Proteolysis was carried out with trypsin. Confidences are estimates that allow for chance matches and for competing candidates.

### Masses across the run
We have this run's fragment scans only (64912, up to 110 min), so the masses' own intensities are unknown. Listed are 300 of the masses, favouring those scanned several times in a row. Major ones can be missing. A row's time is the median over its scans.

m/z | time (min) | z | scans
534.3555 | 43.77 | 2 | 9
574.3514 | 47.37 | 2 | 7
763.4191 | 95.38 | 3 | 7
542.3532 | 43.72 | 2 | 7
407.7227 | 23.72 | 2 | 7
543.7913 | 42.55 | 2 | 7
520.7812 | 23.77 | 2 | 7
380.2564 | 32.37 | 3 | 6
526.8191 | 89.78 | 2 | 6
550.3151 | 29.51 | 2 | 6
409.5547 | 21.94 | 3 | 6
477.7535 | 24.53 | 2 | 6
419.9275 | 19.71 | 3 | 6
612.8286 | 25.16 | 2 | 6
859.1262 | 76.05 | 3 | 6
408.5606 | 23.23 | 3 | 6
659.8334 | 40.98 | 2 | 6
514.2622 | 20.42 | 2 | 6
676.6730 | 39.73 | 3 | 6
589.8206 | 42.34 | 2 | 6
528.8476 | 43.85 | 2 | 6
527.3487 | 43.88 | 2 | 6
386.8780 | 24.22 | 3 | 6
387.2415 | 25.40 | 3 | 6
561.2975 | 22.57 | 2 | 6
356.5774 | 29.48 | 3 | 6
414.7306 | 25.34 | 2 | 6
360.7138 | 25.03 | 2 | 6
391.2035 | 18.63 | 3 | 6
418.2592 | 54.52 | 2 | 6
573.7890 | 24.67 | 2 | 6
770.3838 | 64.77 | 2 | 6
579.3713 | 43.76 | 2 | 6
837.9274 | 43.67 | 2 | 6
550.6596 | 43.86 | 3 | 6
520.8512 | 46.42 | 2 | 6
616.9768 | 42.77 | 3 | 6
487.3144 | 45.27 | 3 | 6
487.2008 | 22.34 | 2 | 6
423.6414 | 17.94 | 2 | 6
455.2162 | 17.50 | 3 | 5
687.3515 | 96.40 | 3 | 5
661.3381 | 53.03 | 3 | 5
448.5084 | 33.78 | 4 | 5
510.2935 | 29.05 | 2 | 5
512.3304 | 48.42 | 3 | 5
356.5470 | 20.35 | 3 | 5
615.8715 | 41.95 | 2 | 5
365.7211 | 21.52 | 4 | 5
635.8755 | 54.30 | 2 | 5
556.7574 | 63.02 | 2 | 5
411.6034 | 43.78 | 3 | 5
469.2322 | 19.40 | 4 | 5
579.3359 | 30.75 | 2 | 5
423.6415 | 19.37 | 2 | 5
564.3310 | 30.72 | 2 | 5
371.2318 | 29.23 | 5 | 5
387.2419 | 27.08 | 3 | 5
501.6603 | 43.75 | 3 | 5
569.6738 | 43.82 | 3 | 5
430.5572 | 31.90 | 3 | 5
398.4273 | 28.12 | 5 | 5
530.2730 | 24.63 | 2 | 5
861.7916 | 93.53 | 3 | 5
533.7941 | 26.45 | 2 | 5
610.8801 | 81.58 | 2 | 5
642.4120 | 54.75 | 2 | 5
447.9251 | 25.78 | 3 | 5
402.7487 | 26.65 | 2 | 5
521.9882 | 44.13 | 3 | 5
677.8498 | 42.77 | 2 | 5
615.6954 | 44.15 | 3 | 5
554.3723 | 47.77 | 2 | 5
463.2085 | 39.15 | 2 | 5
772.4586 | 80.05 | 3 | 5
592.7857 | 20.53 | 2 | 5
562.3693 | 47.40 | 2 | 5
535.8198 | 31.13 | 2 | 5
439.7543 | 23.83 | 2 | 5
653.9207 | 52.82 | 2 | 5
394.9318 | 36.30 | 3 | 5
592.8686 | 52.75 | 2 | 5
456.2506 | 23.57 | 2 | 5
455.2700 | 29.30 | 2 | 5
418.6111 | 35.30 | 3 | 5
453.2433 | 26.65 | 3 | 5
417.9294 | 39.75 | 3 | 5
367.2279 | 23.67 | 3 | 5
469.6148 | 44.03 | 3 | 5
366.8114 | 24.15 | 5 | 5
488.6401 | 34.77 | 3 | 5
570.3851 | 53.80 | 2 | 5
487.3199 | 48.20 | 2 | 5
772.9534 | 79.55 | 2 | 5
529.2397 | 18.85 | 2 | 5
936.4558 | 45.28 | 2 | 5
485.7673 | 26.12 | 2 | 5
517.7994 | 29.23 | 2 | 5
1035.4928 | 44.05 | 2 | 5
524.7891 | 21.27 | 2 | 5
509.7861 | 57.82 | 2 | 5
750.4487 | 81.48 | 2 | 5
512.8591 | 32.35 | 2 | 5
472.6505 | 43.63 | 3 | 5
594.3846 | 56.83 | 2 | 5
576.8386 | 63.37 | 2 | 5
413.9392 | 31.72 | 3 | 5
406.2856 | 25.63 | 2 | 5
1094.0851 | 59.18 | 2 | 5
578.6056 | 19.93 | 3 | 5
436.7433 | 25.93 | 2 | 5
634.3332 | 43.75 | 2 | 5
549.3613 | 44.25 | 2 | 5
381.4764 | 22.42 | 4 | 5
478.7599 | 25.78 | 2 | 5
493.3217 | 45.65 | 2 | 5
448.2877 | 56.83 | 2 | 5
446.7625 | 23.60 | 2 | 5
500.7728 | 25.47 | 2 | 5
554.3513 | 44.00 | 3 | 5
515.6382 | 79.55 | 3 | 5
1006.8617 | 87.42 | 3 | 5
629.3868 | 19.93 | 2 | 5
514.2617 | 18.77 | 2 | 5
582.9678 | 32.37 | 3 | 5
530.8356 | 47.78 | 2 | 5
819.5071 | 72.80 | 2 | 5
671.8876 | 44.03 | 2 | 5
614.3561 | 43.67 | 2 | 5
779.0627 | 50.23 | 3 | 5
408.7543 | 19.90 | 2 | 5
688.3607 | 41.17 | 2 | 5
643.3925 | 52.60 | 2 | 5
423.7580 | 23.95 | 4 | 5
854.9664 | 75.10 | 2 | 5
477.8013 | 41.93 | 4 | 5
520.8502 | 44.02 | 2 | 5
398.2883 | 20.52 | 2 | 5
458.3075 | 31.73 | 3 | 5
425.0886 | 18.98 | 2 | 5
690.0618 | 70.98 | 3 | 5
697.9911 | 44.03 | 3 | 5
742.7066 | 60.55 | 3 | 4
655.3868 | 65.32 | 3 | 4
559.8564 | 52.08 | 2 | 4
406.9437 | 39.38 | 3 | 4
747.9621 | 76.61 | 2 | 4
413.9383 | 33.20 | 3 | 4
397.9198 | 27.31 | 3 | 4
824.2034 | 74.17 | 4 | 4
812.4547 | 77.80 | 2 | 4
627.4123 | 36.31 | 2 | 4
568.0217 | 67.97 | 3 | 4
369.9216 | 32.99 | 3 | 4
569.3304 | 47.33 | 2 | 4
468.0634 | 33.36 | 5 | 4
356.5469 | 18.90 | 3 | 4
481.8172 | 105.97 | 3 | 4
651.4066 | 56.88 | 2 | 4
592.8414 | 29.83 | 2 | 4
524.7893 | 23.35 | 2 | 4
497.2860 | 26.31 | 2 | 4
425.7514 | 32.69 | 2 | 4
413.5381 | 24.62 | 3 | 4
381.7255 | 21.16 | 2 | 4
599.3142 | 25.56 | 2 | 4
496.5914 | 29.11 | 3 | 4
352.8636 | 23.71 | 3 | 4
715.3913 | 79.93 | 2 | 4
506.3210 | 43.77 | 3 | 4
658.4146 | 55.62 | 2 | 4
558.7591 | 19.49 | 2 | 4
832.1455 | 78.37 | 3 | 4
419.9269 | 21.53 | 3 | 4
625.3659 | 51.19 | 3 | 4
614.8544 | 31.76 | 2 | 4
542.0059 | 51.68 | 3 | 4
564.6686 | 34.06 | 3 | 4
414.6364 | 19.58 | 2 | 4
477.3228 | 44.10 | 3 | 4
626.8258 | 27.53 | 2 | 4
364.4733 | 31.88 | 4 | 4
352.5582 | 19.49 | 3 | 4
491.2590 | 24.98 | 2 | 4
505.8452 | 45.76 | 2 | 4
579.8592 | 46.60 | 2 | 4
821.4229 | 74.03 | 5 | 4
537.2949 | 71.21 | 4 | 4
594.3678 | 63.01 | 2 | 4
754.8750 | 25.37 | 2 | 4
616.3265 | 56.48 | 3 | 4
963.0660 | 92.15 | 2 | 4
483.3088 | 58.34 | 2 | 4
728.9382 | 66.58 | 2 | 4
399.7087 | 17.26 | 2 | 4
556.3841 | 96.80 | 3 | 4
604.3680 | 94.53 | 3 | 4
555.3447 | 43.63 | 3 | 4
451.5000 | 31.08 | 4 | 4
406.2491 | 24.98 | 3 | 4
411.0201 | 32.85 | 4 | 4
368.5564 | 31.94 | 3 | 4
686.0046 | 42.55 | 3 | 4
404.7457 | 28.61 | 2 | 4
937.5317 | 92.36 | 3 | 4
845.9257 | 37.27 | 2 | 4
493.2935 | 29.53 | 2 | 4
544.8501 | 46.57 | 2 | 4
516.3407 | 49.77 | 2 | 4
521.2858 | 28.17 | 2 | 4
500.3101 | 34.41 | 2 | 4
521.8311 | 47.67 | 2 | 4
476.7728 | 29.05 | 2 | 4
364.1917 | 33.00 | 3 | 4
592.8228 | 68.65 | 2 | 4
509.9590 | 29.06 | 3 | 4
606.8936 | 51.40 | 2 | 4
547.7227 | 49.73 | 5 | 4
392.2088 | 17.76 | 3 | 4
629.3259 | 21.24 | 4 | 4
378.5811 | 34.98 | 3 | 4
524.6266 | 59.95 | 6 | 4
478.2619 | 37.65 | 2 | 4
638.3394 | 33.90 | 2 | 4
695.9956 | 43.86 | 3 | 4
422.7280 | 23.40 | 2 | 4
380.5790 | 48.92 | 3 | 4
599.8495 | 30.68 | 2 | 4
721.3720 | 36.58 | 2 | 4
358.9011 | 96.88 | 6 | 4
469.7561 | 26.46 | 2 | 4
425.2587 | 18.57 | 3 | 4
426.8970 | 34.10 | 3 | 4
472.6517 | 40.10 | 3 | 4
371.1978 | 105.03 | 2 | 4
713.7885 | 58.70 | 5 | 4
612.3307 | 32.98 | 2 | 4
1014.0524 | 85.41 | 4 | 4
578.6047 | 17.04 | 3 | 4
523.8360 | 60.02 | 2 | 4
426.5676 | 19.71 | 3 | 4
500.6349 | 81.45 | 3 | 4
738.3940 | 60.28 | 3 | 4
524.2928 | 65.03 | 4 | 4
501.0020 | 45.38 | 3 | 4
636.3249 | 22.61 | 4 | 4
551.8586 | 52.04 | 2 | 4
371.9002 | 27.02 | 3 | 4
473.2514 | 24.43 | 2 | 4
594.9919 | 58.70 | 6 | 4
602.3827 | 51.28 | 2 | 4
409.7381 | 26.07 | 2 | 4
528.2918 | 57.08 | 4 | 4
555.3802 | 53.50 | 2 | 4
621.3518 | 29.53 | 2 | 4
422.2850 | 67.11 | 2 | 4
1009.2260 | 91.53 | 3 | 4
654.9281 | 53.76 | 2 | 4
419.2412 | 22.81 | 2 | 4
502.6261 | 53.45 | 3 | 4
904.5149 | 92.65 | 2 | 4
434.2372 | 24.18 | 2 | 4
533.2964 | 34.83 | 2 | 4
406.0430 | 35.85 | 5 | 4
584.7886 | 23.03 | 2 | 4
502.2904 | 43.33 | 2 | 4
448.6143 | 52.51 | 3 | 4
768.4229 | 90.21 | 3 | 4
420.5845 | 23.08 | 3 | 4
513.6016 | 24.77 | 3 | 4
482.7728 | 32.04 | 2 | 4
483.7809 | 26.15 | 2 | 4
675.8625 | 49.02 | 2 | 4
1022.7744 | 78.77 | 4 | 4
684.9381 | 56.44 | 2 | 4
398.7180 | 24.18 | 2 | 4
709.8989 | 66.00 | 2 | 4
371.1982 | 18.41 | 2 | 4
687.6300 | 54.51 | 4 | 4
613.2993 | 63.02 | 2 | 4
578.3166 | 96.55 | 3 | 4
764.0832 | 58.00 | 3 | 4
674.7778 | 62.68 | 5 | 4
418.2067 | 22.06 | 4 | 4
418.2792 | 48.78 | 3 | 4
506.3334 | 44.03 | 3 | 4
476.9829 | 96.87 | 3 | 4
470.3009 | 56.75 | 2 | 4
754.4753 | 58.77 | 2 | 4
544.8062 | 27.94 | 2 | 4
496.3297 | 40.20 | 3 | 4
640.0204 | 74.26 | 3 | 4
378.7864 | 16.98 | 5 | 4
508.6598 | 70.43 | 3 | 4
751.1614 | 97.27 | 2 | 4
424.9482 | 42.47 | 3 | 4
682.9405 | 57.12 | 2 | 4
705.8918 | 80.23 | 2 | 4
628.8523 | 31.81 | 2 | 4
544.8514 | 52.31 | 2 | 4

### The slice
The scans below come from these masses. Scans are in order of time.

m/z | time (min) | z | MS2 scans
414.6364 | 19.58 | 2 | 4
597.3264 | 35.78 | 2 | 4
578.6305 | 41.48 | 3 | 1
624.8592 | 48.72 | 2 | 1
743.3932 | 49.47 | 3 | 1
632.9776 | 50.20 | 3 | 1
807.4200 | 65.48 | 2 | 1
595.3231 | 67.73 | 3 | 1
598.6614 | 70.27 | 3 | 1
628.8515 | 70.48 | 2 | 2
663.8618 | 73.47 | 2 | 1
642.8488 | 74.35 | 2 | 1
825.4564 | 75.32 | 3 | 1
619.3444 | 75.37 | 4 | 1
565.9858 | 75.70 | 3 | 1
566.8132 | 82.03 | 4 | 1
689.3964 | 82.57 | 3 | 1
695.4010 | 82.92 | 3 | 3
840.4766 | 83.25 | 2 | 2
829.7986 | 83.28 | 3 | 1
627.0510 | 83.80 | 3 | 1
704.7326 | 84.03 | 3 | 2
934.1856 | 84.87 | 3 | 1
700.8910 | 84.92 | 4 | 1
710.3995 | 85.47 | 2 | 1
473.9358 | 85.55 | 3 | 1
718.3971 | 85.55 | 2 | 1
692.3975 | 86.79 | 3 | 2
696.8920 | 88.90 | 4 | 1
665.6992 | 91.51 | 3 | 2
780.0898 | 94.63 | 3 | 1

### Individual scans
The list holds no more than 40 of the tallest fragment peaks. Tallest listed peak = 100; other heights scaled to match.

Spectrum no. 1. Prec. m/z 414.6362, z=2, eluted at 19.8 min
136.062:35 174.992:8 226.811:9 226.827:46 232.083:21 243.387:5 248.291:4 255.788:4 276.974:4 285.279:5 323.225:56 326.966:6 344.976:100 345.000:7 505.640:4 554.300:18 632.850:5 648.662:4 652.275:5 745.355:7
Peptide matches: unidentified

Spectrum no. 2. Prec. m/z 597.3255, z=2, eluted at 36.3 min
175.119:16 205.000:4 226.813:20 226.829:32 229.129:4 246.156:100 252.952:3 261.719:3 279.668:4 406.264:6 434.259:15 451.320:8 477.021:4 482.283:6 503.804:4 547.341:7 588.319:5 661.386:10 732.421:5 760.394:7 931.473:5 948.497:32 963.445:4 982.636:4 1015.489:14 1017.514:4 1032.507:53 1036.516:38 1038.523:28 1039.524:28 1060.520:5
Peptide matches:
#1 [TMTpro]-ELNATDAR (confidence 90%)
Annotated peaks: {"y1+": 175.119, "y2+": 246.156, "y7+": 760.394, "b1+": 434.259, "b2+": 547.341, "b3+": 661.386, "b4+": 732.421, "b6+": 948.497, "y2-NH3+": 229.129, "b6-NH3+": 931.473, "a1+": 406.264, "p-H2O++": 588.319}

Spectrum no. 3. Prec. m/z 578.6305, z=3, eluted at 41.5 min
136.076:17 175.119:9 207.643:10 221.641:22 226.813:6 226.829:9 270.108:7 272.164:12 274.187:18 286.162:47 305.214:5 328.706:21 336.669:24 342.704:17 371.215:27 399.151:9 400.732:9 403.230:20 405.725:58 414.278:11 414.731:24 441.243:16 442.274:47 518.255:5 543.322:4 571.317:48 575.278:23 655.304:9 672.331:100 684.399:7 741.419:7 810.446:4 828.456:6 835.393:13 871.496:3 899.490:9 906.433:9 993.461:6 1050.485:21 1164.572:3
Peptide matches:
#1 [TMTpro]-HEIGSAYPGDEVR (confidence 99%)
Annotated peaks: {"y1+": 175.119, "y2+": 274.187, "y3+": 403.230, "y4+": 518.255, "y5+": 575.278, "y6+": 672.331, "y6++": 336.669, "y7+": 835.393, "y8+": 906.433, "y9+": 993.461, "y10+": 1050.485, "b1+": 442.274, "b1++": 221.641, "b2+": 571.317, "b2++": 286.162, "b3+": 684.399, "b3++": 342.704, "b4+": 741.419, "b4++": 371.215, "b5+": 828.456, "b5++": 414.731, "b6+": 899.490, "y6-NH3+": 655.304, "b5-H2O+": 810.446, "b5-H2O++": 405.725, "b6-H2O++": 441.243, "a1+": 414.278, "a2+": 543.322, "a6+": 871.496, "internal PGD": 270.108, "internal PGDE": 399.151, "imm(Y)": 136.076, "intact tag": 305.214}

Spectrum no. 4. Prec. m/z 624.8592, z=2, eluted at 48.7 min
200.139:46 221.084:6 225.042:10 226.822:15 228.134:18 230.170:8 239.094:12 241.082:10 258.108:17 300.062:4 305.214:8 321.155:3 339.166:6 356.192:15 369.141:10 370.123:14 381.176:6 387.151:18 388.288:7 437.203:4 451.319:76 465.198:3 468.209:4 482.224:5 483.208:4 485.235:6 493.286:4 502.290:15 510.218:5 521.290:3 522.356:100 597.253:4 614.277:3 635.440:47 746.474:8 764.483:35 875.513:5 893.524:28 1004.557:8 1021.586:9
Peptide matches:
#1 NIQEELAK[TMTpro] (confidence 99%)
Annotated peaks: {"y1+": 451.319, "y2+": 522.356, "y3+": 635.440, "y4+": 764.483, "y5+": 893.524, "y6+": 1021.586, "b2+": 228.134, "b3+": 356.192, "b4+": 485.235, "b5+": 614.277, "y4-H2O+": 746.474, "y5-H2O+": 875.513, "y6-NH3+": 1004.557, "y6-H2O++": 502.290, "b3-NH3+": 339.166, "b4-NH3+": 468.209, "b5-NH3+": 597.253, "a2+": 200.139, "internal QE": 258.108, "internal QEE-H2O": 369.141, "internal QEE": 387.151, "intact tag": 305.214}

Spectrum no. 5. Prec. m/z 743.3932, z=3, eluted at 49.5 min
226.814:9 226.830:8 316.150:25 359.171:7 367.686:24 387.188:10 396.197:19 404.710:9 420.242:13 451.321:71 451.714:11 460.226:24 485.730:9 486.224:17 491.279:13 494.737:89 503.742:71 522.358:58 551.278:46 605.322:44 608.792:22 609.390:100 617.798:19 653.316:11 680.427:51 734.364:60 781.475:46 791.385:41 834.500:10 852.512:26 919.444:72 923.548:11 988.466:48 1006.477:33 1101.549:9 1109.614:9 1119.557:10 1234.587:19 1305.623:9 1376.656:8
Peptide matches:
#1 [TMTpro]-DANEGQSIDAAATASAK[TMTpro] (confidence 99%)
Annotated peaks: {"y1+": 451.321, "y2+": 522.358, "y3+": 609.390, "y4+": 680.427, "y5+": 781.475, "y6+": 852.512, "y7+": 923.548, "y9+": 1109.614, "b1+": 420.242, "b2+": 491.279, "b3+": 605.322, "b4+": 734.364, "b5+": 791.385, "b6+": 919.444, "b7+": 1006.477, "b8+": 1119.557, "b9+": 1234.587, "b10+": 1305.623, "b11+": 1376.656, "y6-H2O+": 834.500, "b7-H2O+": 988.466, "b8-H2O+": 1101.549, "internal SID": 316.150, "internal SIDA": 387.188}

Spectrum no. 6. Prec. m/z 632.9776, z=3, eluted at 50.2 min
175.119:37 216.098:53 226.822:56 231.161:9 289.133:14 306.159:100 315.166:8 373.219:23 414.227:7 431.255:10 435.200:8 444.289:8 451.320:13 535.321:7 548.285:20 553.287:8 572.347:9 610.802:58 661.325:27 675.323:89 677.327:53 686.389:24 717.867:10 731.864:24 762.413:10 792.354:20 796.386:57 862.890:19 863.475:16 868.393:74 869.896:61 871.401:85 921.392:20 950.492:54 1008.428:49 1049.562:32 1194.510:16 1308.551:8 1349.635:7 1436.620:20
Peptide matches:
#1 [TMTpro]-RQNWSEDEIEMR (confidence 99%)
Annotated peaks: {"y1+": 175.119, "y2+": 306.159, "y3+": 435.200, "y4+": 548.285, "y5+": 677.327, "y6+": 792.354, "y7+": 921.392, "y8+": 1008.428, "y9+": 1194.510, "y10+": 1308.551, "y11+": 1436.620, "b1++": 231.161, "b6++": 553.287, "b7++": 610.802, "b8+": 1349.635, "b8++": 675.323, "b9++": 731.864, "b10++": 796.386, "y2-NH3+": 289.133, "b2-NH3+": 572.347, "b3-NH3+": 686.389}

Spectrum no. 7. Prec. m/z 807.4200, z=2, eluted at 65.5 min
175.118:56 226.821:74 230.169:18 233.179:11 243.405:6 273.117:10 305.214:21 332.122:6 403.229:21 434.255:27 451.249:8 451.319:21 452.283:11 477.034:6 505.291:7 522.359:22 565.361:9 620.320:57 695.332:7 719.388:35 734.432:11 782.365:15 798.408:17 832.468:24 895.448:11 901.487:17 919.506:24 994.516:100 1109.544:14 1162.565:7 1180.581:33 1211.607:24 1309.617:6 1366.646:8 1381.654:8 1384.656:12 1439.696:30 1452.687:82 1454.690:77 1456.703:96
Peptide matches:
#1 [TMTpro]-EADVLSYEIDR (confidence 99%)
Annotated peaks: {"y1+": 175.118, "y3+": 403.229, "y5+": 695.332, "y6+": 782.365, "y7+": 895.448, "y8+": 994.516, "y9+": 1109.544, "y10+": 1180.581, "b1+": 434.255, "b2+": 505.291, "b3+": 620.320, "b4+": 719.388, "b5+": 832.468, "b6+": 919.506, "b8+": 1211.607, "y2-NH3+": 273.117, "y10-H2O+": 1162.565, "b6-H2O+": 901.487, "p-H2O++": 798.408, "intact tag": 305.214}

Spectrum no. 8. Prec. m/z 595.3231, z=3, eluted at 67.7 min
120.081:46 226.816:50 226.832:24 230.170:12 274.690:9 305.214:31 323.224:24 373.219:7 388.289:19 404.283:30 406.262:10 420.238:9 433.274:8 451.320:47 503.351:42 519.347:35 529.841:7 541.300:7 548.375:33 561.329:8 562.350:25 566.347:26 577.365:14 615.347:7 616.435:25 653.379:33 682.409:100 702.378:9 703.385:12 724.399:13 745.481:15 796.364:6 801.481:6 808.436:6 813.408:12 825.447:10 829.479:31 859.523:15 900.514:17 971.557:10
Peptide matches:
#1 [TMTpro]-TLYFAAC[Carbamidomethyl]SDK[TMTpro] (confidence 99%)
Annotated peaks: {"y1+": 451.320, "y2+": 566.347, "y3+": 653.379, "y4+": 813.408, "b1+": 406.262, "b2+": 519.347, "b3+": 682.409, "b4+": 829.479, "b5+": 900.514, "b6+": 971.557, "a4+": 801.481, "imm(F)": 120.081, "intact tag": 305.214}

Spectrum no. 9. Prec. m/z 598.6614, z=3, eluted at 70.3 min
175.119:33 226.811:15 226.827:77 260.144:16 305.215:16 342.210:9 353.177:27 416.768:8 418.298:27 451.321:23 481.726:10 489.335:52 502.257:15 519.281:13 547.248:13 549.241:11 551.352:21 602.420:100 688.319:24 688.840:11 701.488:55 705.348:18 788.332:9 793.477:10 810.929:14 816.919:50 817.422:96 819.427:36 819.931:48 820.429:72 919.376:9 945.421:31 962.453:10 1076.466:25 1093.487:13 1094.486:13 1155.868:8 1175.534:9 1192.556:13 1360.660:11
Peptide matches:
#1 [TMTpro]-LALVMGAEGEGMRR (confidence 99%)
Annotated peaks: {"y1+": 175.119, "y4+": 519.281, "y4++": 260.144, "y6+": 705.348, "y6++": 353.177, "y9+": 962.453, "y9++": 481.726, "y10+": 1093.487, "y10++": 547.248, "y11+": 1192.556, "y13++": 688.840, "b1+": 418.298, "b2+": 489.335, "b3+": 602.420, "b4+": 701.488, "y4-NH3+": 502.257, "y6-NH3+": 688.319, "y9-NH3+": 945.421, "y10-NH3+": 1076.466, "y11-NH3+": 1175.534, "intact tag": 305.215, "y10+ M+1": 1094.486}

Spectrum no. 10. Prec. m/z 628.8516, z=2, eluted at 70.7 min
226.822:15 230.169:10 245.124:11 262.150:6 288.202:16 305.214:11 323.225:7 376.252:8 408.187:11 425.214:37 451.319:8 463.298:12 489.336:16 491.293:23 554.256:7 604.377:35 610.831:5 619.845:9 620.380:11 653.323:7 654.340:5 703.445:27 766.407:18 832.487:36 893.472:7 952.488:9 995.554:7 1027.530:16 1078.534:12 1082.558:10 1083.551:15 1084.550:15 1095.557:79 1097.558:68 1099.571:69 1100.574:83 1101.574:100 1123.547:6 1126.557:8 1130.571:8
Peptide matches:
#1 [TMTpro]-WLVEYSR (confidence 99%)
Annotated peaks: {"y2+": 262.150, "y3+": 425.214, "y4+": 554.256, "y5+": 653.323, "y6+": 766.407, "b1+": 491.293, "b2+": 604.377, "b3+": 703.445, "b4+": 832.487, "b5+": 995.554, "y2-NH3+": 245.124, "y3-NH3+": 408.187, "a1+": 463.298, "p-H2O++": 619.845, "intact tag": 305.214}

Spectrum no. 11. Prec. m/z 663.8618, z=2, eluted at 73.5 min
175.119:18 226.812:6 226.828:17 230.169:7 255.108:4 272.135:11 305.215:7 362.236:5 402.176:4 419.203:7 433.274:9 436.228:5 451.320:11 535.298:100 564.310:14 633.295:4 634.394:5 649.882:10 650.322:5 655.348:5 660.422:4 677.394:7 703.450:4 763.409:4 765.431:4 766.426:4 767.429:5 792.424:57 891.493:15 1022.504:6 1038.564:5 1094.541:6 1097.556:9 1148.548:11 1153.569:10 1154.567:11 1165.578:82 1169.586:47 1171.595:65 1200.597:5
Peptide matches:
#1 [TMTpro]-GAMLDVFNR (confidence 99%)
Annotated peaks: {"y1+": 175.119, "y3+": 436.228, "y4+": 535.298, "y5+": 650.322, "y6+": 763.409, "b1+": 362.236, "b2+": 433.274, "b3+": 564.310, "b4+": 677.394, "b5+": 792.424, "b6+": 891.493, "b7+": 1038.564, "y2-NH3+": 272.135, "y3-NH3+": 419.203, "y5-NH3+": 633.295, "p-NH3++": 655.348, "intact tag": 305.215}

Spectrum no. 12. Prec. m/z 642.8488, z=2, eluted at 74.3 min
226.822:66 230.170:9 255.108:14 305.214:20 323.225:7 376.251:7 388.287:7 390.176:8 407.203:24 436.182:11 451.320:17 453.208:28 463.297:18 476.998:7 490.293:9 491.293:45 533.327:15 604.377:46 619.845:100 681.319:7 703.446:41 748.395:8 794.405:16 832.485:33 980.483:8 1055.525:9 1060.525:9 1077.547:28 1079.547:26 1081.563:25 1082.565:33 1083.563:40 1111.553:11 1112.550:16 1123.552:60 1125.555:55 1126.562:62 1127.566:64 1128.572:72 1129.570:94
Against scan 10, this peptide measures about 27.99 Da heavier. The peaks in common include that scan's b1+, b2+, b3+ and b4+. Moved by the same mass: that scan's y3+ to 453.208, y5+ to 681.319, y6+ to 794.405.
Peptide matches:
#1 [TMTpro]-WLVEYS[Formyl]R (confidence 85%)
#2 other (confidence 15%)
Annotated peaks: {"y3+": 453.208, "y5+": 681.319, "y6+": 794.405, "b1+": 491.293, "b2+": 604.377, "b3+": 703.446, "b4+": 832.485, "y3-NH3+": 436.182, "a1+": 463.297, "intact tag": 305.214}

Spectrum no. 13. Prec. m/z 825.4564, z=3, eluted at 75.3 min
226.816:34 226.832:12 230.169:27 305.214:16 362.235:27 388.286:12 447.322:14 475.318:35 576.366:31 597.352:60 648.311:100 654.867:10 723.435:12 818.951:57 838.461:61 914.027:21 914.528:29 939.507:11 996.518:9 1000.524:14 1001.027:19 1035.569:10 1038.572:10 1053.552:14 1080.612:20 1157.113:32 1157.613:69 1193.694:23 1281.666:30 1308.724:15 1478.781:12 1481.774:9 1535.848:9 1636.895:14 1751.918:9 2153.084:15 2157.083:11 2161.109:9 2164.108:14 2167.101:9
Peptide matches:
#1 [TMTpro]-GITFDTGGLDIK[TMTpro]PSSAMR (confidence 99%)
Annotated peaks: {"y6+": 648.311, "y7+": 1080.612, "y8+": 1193.694, "y8++": 597.352, "y9+": 1308.724, "y9++": 654.867, "y12+": 1535.848, "y13+": 1636.895, "y13++": 818.951, "y14+": 1751.918, "y16++": 1000.524, "b1+": 362.235, "b2+": 475.318, "b3+": 576.366, "b4+": 723.435, "b5+": 838.461, "b6+": 939.507, "b8+": 1053.552, "b10+": 1281.666, "b12++": 914.027, "a2+": 447.322, "intact tag": 305.214, "b12++ M+1": 914.528, "y16++ M+1": 1001.027}

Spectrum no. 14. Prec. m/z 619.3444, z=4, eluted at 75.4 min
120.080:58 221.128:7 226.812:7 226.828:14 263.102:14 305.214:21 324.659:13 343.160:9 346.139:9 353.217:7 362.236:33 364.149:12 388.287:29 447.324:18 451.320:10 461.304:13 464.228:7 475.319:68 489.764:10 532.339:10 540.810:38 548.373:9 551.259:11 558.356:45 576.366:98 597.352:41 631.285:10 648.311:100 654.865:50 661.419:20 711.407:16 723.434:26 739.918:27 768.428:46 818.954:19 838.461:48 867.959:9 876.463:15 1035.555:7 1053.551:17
The same neutral mass as scan 13, at another charge and at about the same time. Shared peaks include that scan's b3+, b4+, b5+, b8+, y6+, y8++, y9++ and y13++.
Peptide matches:
#1 [TMTpro]-GITFDTGGLDIK[TMTpro]PSSAMR (confidence 99%)
Annotated peaks: {"y4+": 464.228, "y5+": 551.259, "y6+": 648.311, "y6++": 324.659, "y7++": 540.810, "y8++": 597.352, "y9++": 654.865, "y10++": 711.407, "y11++": 739.918, "y12++": 768.428, "y13++": 818.954, "y14++": 876.463, "b1+": 362.236, "b2+": 475.319, "b3+": 576.366, "b4+": 723.434, "b5+": 838.461, "b8+": 1053.551, "y6-NH3+": 631.285, "y14-NH3++": 867.959, "b3-H2O+": 558.356, "a2+": 447.324, "a3+": 548.373, "internal FD": 263.102, "internal GGLD": 343.160, "internal TFD-H2O": 346.139, "internal TFD": 364.149, "internal DIK[TMTpro]": 661.419, "imm(F)": 120.080, "intact tag": 305.214}

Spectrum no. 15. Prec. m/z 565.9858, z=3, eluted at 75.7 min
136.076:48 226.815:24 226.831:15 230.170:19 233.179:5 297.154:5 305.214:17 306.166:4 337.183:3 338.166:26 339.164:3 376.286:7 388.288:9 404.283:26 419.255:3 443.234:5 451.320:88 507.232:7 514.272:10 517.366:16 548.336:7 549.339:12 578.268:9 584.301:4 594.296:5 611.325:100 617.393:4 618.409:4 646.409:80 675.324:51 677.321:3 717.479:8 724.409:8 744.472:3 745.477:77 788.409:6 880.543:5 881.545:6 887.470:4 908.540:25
Peptide matches:
#1 [TMTpro]-VLEVYLPAQM[Oxidation]GR (confidence 99%)
Annotated peaks: {"y4+": 507.232, "y5+": 578.268, "y6+": 675.324, "y6++": 338.166, "y7+": 788.409, "b1+": 404.283, "b2+": 517.366, "b3+": 646.409, "b4+": 745.477, "b5+": 908.540, "y4-CH4SO+": 443.234, "y5-CH4SO+": 514.272, "y6-CH4SO+": 611.325, "y6-CH4SO++": 306.166, "y7-CH4SO+": 724.409, "y8-CH4SO+": 887.470, "a1+": 376.286, "a3+": 618.409, "a4+": 717.479, "a5+": 880.543, "internal PAQ": 297.154, "imm(Y)": 136.076, "intact tag": 305.214}

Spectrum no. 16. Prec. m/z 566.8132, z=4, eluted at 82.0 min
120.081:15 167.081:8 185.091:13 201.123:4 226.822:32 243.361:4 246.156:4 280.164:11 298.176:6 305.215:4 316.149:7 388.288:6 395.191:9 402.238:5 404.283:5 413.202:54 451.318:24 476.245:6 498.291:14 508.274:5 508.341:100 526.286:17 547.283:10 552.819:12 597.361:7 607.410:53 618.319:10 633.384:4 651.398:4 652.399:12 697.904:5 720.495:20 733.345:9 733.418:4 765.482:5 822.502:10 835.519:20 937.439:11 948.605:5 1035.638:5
Peptide matches: none found

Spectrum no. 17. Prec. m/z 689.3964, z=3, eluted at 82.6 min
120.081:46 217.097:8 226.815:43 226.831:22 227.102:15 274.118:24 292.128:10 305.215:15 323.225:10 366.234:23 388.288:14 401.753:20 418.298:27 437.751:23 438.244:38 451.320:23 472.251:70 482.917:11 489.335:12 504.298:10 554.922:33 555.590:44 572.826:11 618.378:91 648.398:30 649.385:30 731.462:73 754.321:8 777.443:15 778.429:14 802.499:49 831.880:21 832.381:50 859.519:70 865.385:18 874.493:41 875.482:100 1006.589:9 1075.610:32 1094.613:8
Peptide matches:
#1 [TMTpro]-IAELAGFSVPENT[Dehydrated]K[TMTpro] (confidence 60%)
#2 [TMTpro]-IAELAGFSVPE[Dehydrated]NTK[TMTpro] (confidence 25%)
#3 other (confidence 15%)
The doubt is over which residue is modified.
Annotated peaks (top candidate): {"y1+": 451.320, "y3+": 648.398, "y4+": 777.443, "y5+": 874.493, "y5++": 437.751, "b1+": 418.298, "b2+": 489.335, "b3+": 618.378, "b4+": 731.462, "b5+": 802.499, "b6+": 859.519, "b7+": 1006.589, "b8-H2O+": 1075.610, "internal PE": 227.102, "internal GFS-H2O": 274.118, "internal GFS": 292.128, "imm(F)": 120.081, "intact tag": 305.215}

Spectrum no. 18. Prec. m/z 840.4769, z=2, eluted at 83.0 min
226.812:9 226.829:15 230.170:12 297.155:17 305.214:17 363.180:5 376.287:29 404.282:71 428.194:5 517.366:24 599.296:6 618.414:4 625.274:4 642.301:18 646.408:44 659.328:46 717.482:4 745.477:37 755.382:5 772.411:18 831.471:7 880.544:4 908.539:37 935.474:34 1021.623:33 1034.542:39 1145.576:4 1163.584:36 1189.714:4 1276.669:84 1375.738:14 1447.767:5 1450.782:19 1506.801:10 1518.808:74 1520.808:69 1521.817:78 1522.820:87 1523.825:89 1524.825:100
Against scan 15, this peptide measures about 16.00 Da lighter. Shared peaks include that scan's b1+, b2+, b3+, b4+ and b5+. Moved by the same mass: scan 15's y6+ to 659.328, y7+ to 772.411.
Peptide matches:
#1 [TMTpro]-VLEVYLPAQMGR (confidence 99%)
Annotated peaks: {"y3+": 363.180, "y6+": 659.328, "y7+": 772.411, "y8+": 935.474, "y9+": 1034.542, "y10+": 1163.584, "y11+": 1276.669, "b1+": 404.282, "b2+": 517.366, "b3+": 646.408, "b4+": 745.477, "b5+": 908.539, "b6+": 1021.623, "b8+": 1189.714, "y6-NH3+": 642.301, "y7-NH3+": 755.382, "y10-H2O+": 1145.576, "a1+": 376.287, "a3+": 618.414, "a4+": 717.482, "a5+": 880.544, "p-H2O++": 831.471, "internal PAQ": 297.155, "internal PAQM": 428.194, "intact tag": 305.214}

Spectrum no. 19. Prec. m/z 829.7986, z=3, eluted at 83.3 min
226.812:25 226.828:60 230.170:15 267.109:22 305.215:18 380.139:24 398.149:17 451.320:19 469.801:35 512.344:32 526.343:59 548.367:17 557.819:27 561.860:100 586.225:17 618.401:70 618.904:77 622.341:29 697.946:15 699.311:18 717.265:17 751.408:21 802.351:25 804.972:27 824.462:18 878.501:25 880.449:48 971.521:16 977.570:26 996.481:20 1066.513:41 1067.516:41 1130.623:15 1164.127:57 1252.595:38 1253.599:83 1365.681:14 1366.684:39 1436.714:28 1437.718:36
Peptide matches:
#1 [TMTpro]-SK[TMTpro]NIAIWADEVQTFTR (confidence 90%)
Annotated peaks: {"y6+": 751.408, "y7+": 880.449, "y9+": 1066.513, "y10+": 1252.595, "y11+": 1365.681, "y12+": 1436.714, "b3++": 469.801, "b4++": 526.343, "b5++": 561.860, "b6++": 618.401, "intact tag": 305.215, "b6++ M+1": 618.904, "y9+ M+1": 1067.516, "y12+ M+1": 1437.718}

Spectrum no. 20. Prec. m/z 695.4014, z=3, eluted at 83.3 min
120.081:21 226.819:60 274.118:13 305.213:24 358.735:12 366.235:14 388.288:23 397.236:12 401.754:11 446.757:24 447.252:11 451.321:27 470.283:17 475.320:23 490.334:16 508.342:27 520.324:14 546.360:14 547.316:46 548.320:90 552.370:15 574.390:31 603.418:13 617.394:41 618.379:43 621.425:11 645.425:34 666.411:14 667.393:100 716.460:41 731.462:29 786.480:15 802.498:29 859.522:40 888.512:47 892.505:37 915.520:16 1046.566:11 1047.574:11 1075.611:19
Peptide matches:
#1 [TMTpro]-IAELAGFSVPENTK[TMTpro] (confidence 99%)
Annotated peaks: {"y1+": 451.321, "y2+": 552.370, "y3+": 666.411, "y5+": 892.505, "y5++": 446.757, "b3+": 618.379, "b4+": 731.462, "b5+": 802.498, "b6+": 859.522, "b8-H2O+": 1075.611, "imm(F)": 120.081, "intact tag": 305.213}
Likely interfering peptide: [TMTpro]-GLVAM[Oxidation]NMMEGTLVQIR, charge 3, m/z 695.04; its peaks: b2+ 475.320, b3+ 574.390, b4+ 645.425, y7+ 786.480, y8+ 915.520, y9+ 1046.566

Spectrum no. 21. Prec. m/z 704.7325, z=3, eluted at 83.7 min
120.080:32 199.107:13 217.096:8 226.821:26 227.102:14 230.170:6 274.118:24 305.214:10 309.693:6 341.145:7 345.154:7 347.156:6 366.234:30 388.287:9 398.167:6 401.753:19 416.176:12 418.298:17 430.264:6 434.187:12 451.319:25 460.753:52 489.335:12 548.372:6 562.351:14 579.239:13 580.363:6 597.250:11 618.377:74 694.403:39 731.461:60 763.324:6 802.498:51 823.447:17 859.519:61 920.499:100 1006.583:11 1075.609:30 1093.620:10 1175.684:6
Against scan 20, this peptide measures about 27.99 Da heavier. Recurring here: scan 20's b3+, b4+, b5+, b6+ and y1+. Moved by the same mass, divided by the ion's charge: scan 20's y2+ to 580.363, y3+ to 694.403, y5+ to 920.499, y5++ to 460.753.
Peptide matches:
#1 [TMTpro]-IAELAGFSVPENT[Formyl]K[TMTpro] (confidence 90%)
Annotated peaks: {"y1+": 451.319, "y2+": 580.363, "y3+": 694.403, "y4+": 823.447, "y5+": 920.499, "y5++": 460.753, "b1+": 418.298, "b2+": 489.335, "b3+": 618.377, "b4+": 731.461, "b5+": 802.498, "b6+": 859.519, "b7+": 1006.583, "b8+": 1093.620, "y2-H2O+": 562.351, "b8-H2O+": 1075.609, "internal PE-CO": 199.107, "internal PE": 227.102, "internal PEN": 341.145, "imm(F)": 120.080, "intact tag": 305.214}

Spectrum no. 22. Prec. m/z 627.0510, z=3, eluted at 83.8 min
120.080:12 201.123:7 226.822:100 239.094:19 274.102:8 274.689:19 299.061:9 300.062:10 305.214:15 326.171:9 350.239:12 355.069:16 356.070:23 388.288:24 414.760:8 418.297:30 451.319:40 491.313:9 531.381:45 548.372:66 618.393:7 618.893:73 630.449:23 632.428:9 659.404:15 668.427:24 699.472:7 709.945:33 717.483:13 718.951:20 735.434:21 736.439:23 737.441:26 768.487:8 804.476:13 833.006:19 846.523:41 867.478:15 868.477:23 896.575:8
Peptide matches:
#1 [TMTpro]-LLVSELSGVEPK[TMTpro] (confidence 99%)
Annotated peaks: {"y1+": 451.319, "y2+": 548.372, "y2++": 274.689, "b1+": 418.297, "b2+": 531.381, "b3+": 630.449, "b4+": 717.483, "b5+": 846.523, "y3-H2O+": 659.404, "b4-H2O+": 699.472, "internal VEP": 326.171, "intact tag": 305.214}

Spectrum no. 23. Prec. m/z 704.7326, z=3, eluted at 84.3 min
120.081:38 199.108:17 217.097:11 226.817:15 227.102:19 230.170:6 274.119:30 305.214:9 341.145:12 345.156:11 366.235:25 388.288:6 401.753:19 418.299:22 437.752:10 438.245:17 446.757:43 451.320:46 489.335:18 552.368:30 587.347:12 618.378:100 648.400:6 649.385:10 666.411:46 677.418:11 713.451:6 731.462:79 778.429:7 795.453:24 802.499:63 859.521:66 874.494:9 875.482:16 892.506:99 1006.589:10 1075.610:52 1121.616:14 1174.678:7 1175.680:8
The same precursor as scan 21. A modification may sit on another residue here, which would move the fragments between the two sites. The peaks in common include that scan's b1+, b2+, b3+, b4+, b5+, b6+, b7+ and y1+.
Peptide matches:
#1 [TMTpro]-IAELAGFS[Formyl]VPENTK[TMTpro] (confidence 90%)
Annotated peaks: {"y1+": 451.320, "y2+": 552.368, "y3+": 666.411, "y4+": 795.453, "y5+": 892.506, "y5++": 446.757, "b1+": 418.299, "b2+": 489.335, "b3+": 618.378, "b4+": 731.462, "b5+": 802.499, "b6+": 859.521, "b7+": 1006.589, "b8+": 1121.616, "y3-H2O+": 648.400, "y3-NH3+": 649.385, "y4-NH3+": 778.429, "y5-H2O+": 874.494, "y5-NH3+": 875.482, "y5-H2O++": 437.752, "y5-NH3++": 438.245, "b4-H2O+": 713.451, "internal PE-CO": 199.108, "internal PE": 227.102, "internal PEN": 341.145, "imm(F)": 120.081, "intact tag": 305.214}

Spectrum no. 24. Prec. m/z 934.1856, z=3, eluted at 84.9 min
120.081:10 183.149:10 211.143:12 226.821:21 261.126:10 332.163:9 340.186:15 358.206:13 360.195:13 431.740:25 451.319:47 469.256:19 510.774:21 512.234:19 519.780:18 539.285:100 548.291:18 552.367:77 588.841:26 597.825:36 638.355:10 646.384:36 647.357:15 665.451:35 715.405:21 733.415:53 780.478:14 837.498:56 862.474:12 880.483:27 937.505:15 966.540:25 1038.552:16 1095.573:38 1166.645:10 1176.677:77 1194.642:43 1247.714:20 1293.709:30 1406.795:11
Peptide matches:
#1 [TMTpro]-GGNLSFGTGVVIM[Oxidation]APLEGDITK[TMTpro] (confidence 99%)
Annotated peaks: {"y1+": 451.319, "y2+": 552.367, "y3+": 665.451, "y4+": 780.478, "y5+": 837.498, "y6+": 966.540, "y8+": 1176.677, "y8++": 588.841, "y9+": 1247.714, "b4+": 646.384, "b5+": 733.415, "b6+": 880.483, "b7+": 937.505, "b8+": 1038.552, "b9+": 1095.573, "b10+": 1194.642, "b11+": 1293.709, "b12+": 1406.795, "b5-H2O+": 715.405, "b6-H2O+": 862.474, "a10+": 1166.645, "internal PL-CO": 183.149, "internal PL": 211.143, "internal IM[Oxidation]": 261.126, "internal IM[Oxidation]A": 332.163, "internal PLE": 340.186, "internal VIM[Oxidation]": 360.195, "internal PLEGD": 512.234, "imm(F)": 120.081}

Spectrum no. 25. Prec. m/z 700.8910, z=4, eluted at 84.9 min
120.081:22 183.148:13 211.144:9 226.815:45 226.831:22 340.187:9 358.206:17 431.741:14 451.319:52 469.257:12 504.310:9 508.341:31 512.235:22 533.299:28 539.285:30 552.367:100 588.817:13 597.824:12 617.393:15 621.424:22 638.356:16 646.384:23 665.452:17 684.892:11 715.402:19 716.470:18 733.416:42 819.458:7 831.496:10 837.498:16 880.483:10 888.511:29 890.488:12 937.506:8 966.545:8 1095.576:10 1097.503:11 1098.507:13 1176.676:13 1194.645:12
The same neutral mass as scan 24, in a different charge state and at about the same time. Recurring here: that scan's b9+, b10+, y1+, y2+, y3+, y5+, y6+ and y8+.
Peptide matches:
#1 [TMTpro]-GGNLSFGTGVVIM[Oxidation]APLEGDITK[TMTpro] (confidence 99%)
Annotated peaks: {"y1+": 451.319, "y2+": 552.367, "y3+": 665.452, "y5+": 837.498, "y6+": 966.545, "y8+": 1176.676, "b3+": 533.299, "b4+": 646.384, "b5+": 733.416, "b6+": 880.483, "b7+": 937.506, "b9+": 1095.576, "b10+": 1194.645, "b5-H2O+": 715.402, "p-CH4SO++++": 684.892, "internal PL-CO": 183.148, "internal PL": 211.144, "internal PLE": 340.187, "internal PLEGD": 512.235, "imm(F)": 120.081}

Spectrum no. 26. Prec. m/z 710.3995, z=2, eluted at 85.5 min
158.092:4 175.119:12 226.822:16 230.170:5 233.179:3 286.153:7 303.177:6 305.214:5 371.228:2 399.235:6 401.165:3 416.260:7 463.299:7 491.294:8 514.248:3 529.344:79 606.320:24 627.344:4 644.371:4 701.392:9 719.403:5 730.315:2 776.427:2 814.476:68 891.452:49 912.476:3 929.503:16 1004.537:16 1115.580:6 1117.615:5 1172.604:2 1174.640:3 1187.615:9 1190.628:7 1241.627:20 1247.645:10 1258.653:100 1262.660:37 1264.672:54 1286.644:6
Peptide matches:
#1 [TMTpro]-WDLGDIIGAR (confidence 99%)
Annotated peaks: {"y1+": 175.119, "y3+": 303.177, "y4+": 416.260, "y5+": 529.344, "y6+": 644.371, "y7+": 701.392, "y8+": 814.476, "y9+": 929.503, "b1+": 491.294, "b2+": 606.320, "b3+": 719.403, "b4+": 776.427, "b5+": 891.452, "b6+": 1004.537, "b7+": 1117.615, "b8+": 1174.640, "y1-NH3+": 158.092, "y3-NH3+": 286.153, "y4-NH3+": 399.235, "y6-NH3+": 627.344, "y9-NH3+": 912.476, "a1+": 463.299, "internal DLGD": 401.165, "intact tag": 305.214}

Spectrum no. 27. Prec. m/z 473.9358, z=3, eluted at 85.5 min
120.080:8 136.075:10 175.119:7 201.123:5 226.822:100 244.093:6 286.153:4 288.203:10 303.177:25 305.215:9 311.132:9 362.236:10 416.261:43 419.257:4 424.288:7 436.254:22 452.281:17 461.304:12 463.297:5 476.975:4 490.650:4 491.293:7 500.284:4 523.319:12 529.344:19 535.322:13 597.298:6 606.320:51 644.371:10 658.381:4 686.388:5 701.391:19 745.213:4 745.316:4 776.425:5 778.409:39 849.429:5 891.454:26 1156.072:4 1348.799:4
Same neutral mass as scan 26, in a different charge state and at about the same time. Recurring here: scan 26's b4+, b5+, y1+, y3+, y4+, y5+, y6+ and y7+.
Peptide matches:
#1 [TMTpro]-WDLGDIIGAR (confidence 99%)
Annotated peaks: {"y1+": 175.119, "y3+": 303.177, "y4+": 416.261, "y5+": 529.344, "y6+": 644.371, "y7+": 701.391, "b1+": 491.293, "b2+": 606.320, "b4+": 776.425, "b5+": 891.454, "y3-NH3+": 286.153, "a1+": 463.297, "intact tag": 305.215}

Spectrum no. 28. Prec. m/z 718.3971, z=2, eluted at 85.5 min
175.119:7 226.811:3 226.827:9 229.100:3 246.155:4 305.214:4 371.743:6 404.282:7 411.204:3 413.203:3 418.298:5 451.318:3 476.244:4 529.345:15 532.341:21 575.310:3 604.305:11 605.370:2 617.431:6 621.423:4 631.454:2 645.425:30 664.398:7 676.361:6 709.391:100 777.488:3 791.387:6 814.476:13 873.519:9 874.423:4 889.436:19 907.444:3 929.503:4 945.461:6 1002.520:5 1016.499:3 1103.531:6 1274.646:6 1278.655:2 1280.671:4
Against scan 27, the neutral mass is about 15.99 Da heavier. Shared peaks include scan 27's y1+ and y5+. Shifted by that mass: that scan's b5+ to 907.444.
Peptide matches:
#1 [TMTpro]-W[Oxidation]DLGDIIGAR (confidence 90%)
Annotated peaks: {"y1+": 175.119, "y2+": 246.155, "y5+": 529.345, "y8+": 814.476, "y9+": 929.503, "b5+": 907.444, "b2-H2O+": 604.305, "b5-H2O+": 889.436, "b6-H2O+": 1002.520, "p-H2O++": 709.391, "intact tag": 305.214}

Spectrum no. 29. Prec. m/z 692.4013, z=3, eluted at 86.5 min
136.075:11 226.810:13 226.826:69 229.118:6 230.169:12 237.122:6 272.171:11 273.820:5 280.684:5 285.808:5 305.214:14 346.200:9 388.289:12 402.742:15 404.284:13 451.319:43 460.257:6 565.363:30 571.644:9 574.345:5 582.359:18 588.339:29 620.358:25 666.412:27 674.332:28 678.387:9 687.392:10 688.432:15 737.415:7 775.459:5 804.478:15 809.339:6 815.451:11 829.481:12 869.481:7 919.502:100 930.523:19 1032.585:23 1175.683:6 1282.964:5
Peptide matches:
#1 [TMTpro]-VSQ[Deamidated]ALDILTYTNK[TMTpro] (confidence 95%)
Annotated peaks: {"y1+": 451.319, "y2+": 565.363, "y3+": 666.412, "y4+": 829.481, "y5+": 930.523, "b1+": 404.284, "b3+": 620.358, "b5+": 804.478, "b6+": 919.502, "b7+": 1032.585, "internal LD": 229.118, "imm(Y)": 136.075, "intact tag": 305.214}

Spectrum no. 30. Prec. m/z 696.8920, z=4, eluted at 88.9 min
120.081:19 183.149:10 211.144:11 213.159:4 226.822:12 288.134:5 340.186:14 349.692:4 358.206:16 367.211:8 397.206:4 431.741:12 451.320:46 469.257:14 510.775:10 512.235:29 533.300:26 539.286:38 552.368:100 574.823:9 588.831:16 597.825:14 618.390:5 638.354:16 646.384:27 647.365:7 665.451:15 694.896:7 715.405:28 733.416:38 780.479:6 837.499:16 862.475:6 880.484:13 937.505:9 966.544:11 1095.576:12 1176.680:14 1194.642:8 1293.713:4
Compared with scan 25, the neutral mass is about 16.00 Da lighter. Recurring here: that scan's b9+, b10+, y1+, y2+, y3+, y5+, y6+ and y8+.
Peptide matches:
#1 [TMTpro]-GGNLSFGTGVVIMAPLEGDITK[TMTpro] (confidence 99%)
Annotated peaks: {"y1+": 451.320, "y2+": 552.368, "y3+": 665.451, "y4+": 780.479, "y5+": 837.499, "y6+": 966.544, "y8+": 1176.680, "b3+": 533.300, "b4+": 646.384, "b5+": 733.416, "b6+": 880.484, "b7+": 937.505, "b9+": 1095.576, "b10+": 1194.642, "b11+": 1293.713, "b5-H2O+": 715.405, "b6-H2O+": 862.475, "a4+": 618.390, "internal PL-CO": 183.149, "internal PL": 211.144, "internal VI": 213.159, "internal PLE": 340.186, "internal PLEG": 397.206, "internal PLEGD": 512.235, "imm(F)": 120.081}

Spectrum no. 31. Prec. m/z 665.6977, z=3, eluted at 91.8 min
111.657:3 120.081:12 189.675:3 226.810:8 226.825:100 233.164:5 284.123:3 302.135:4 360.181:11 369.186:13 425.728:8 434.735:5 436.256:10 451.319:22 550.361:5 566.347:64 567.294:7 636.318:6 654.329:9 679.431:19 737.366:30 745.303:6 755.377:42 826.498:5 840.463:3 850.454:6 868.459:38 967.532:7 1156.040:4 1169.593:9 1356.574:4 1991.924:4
Peptide matches:
#1 [TMTpro]-MMSTIVSDFIDK[TMTpro] (confidence 99%)
Annotated peaks: {"y1+": 451.319, "y2+": 566.347, "y3+": 679.431, "y4+": 826.498, "b1+": 436.256, "b2+": 567.294, "b3+": 654.329, "b4+": 755.377, "b5+": 868.459, "b6+": 967.532, "b8+": 1169.593, "b3-H2O+": 636.318, "b4-H2O+": 737.366, "b5-H2O+": 850.454, "a5+": 840.463, "internal VSD-H2O": 284.123, "internal VSD": 302.135, "imm(F)": 120.081}

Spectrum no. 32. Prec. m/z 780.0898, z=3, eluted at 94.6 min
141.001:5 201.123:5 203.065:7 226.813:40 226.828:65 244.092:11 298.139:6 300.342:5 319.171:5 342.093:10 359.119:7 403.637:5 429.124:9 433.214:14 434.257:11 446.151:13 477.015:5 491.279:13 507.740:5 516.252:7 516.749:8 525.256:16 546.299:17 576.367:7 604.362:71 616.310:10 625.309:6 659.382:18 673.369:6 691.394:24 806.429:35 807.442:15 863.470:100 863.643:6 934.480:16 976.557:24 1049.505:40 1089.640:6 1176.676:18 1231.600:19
Peptide matches:
#1 [TMTpro]-EGISDQDLSLLGFILNSGR (confidence 99%)
Annotated peaks: {"y3+": 319.171, "y4+": 433.214, "y5+": 546.299, "y6+": 659.382, "y8+": 863.470, "y9+": 976.557, "y10+": 1089.640, "y11+": 1176.676, "b1+": 434.257, "b2+": 491.279, "b3+": 604.362, "b4+": 691.394, "b6+": 934.480, "b7+": 1049.505, "a3+": 576.367, "internal IS": 201.123, "internal SD": 203.065, "internal DQ": 244.092, "internal DQD": 359.119, "internal SDQD": 446.151}

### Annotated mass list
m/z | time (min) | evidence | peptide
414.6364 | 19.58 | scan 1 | unknown
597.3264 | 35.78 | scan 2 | [TMTpro]-ELNATDAR
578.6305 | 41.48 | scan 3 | [TMTpro]-HEIGSAYPGDEVR
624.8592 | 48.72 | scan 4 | NIQEELAK[TMTpro]
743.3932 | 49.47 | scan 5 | [TMTpro]-DANEGQSIDAAATASAK[TMTpro]
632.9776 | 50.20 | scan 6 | [TMTpro]-RQNWSEDEIEMR
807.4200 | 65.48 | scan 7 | [TMTpro]-EADVLSYEIDR
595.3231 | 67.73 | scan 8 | [TMTpro]-TLYFAAC[Carbamidomethyl]SDK[TMTpro]
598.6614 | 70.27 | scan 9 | [TMTpro]-LALVMGAEGEGMRR
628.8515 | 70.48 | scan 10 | [TMTpro]-WLVEYSR
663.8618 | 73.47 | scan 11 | [TMTpro]-GAMLDVFNR
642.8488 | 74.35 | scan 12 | [TMTpro]-WLVEYS[Formyl]R
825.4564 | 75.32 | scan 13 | [TMTpro]-GITFDTGGLDIK[TMTpro]PSSAMR
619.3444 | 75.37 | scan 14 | [TMTpro]-GITFDTGGLDIK[TMTpro]PSSAMR
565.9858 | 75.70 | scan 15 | [TMTpro]-VLEVYLPAQM[Oxidation]GR
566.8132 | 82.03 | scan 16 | unknown
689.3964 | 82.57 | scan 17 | [TMTpro]-IAELAGFSVPENT[Dehydrated]K[TMTpro] (site uncertain)
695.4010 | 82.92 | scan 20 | [TMTpro]-IAELAGFSVPENTK[TMTpro]
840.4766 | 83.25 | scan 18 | [TMTpro]-VLEVYLPAQMGR
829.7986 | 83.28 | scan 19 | [TMTpro]-SK[TMTpro]NIAIWADEVQTFTR
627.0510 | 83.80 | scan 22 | [TMTpro]-LLVSELSGVEPK[TMTpro]
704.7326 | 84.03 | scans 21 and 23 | [TMTpro]-IAELAGFSVPENT[Formyl]K[TMTpro]
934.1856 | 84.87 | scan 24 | [TMTpro]-GGNLSFGTGVVIM[Oxidation]APLEGDITK[TMTpro]
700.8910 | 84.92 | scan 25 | [TMTpro]-GGNLSFGTGVVIM[Oxidation]APLEGDITK[TMTpro]
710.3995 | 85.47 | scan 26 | [TMTpro]-WDLGDIIGAR
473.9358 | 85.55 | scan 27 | [TMTpro]-WDLGDIIGAR
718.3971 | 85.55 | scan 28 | [TMTpro]-W[Oxidation]DLGDIIGAR
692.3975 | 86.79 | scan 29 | [TMTpro]-VSQ[Deamidated]ALDILTYTNK[TMTpro]
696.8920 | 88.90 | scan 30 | [TMTpro]-GGNLSFGTGVVIMAPLEGDITK[TMTpro]
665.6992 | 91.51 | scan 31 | [TMTpro]-MMSTIVSDFIDK[TMTpro]
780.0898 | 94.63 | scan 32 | [TMTpro]-EGISDQDLSLLGFILNSGR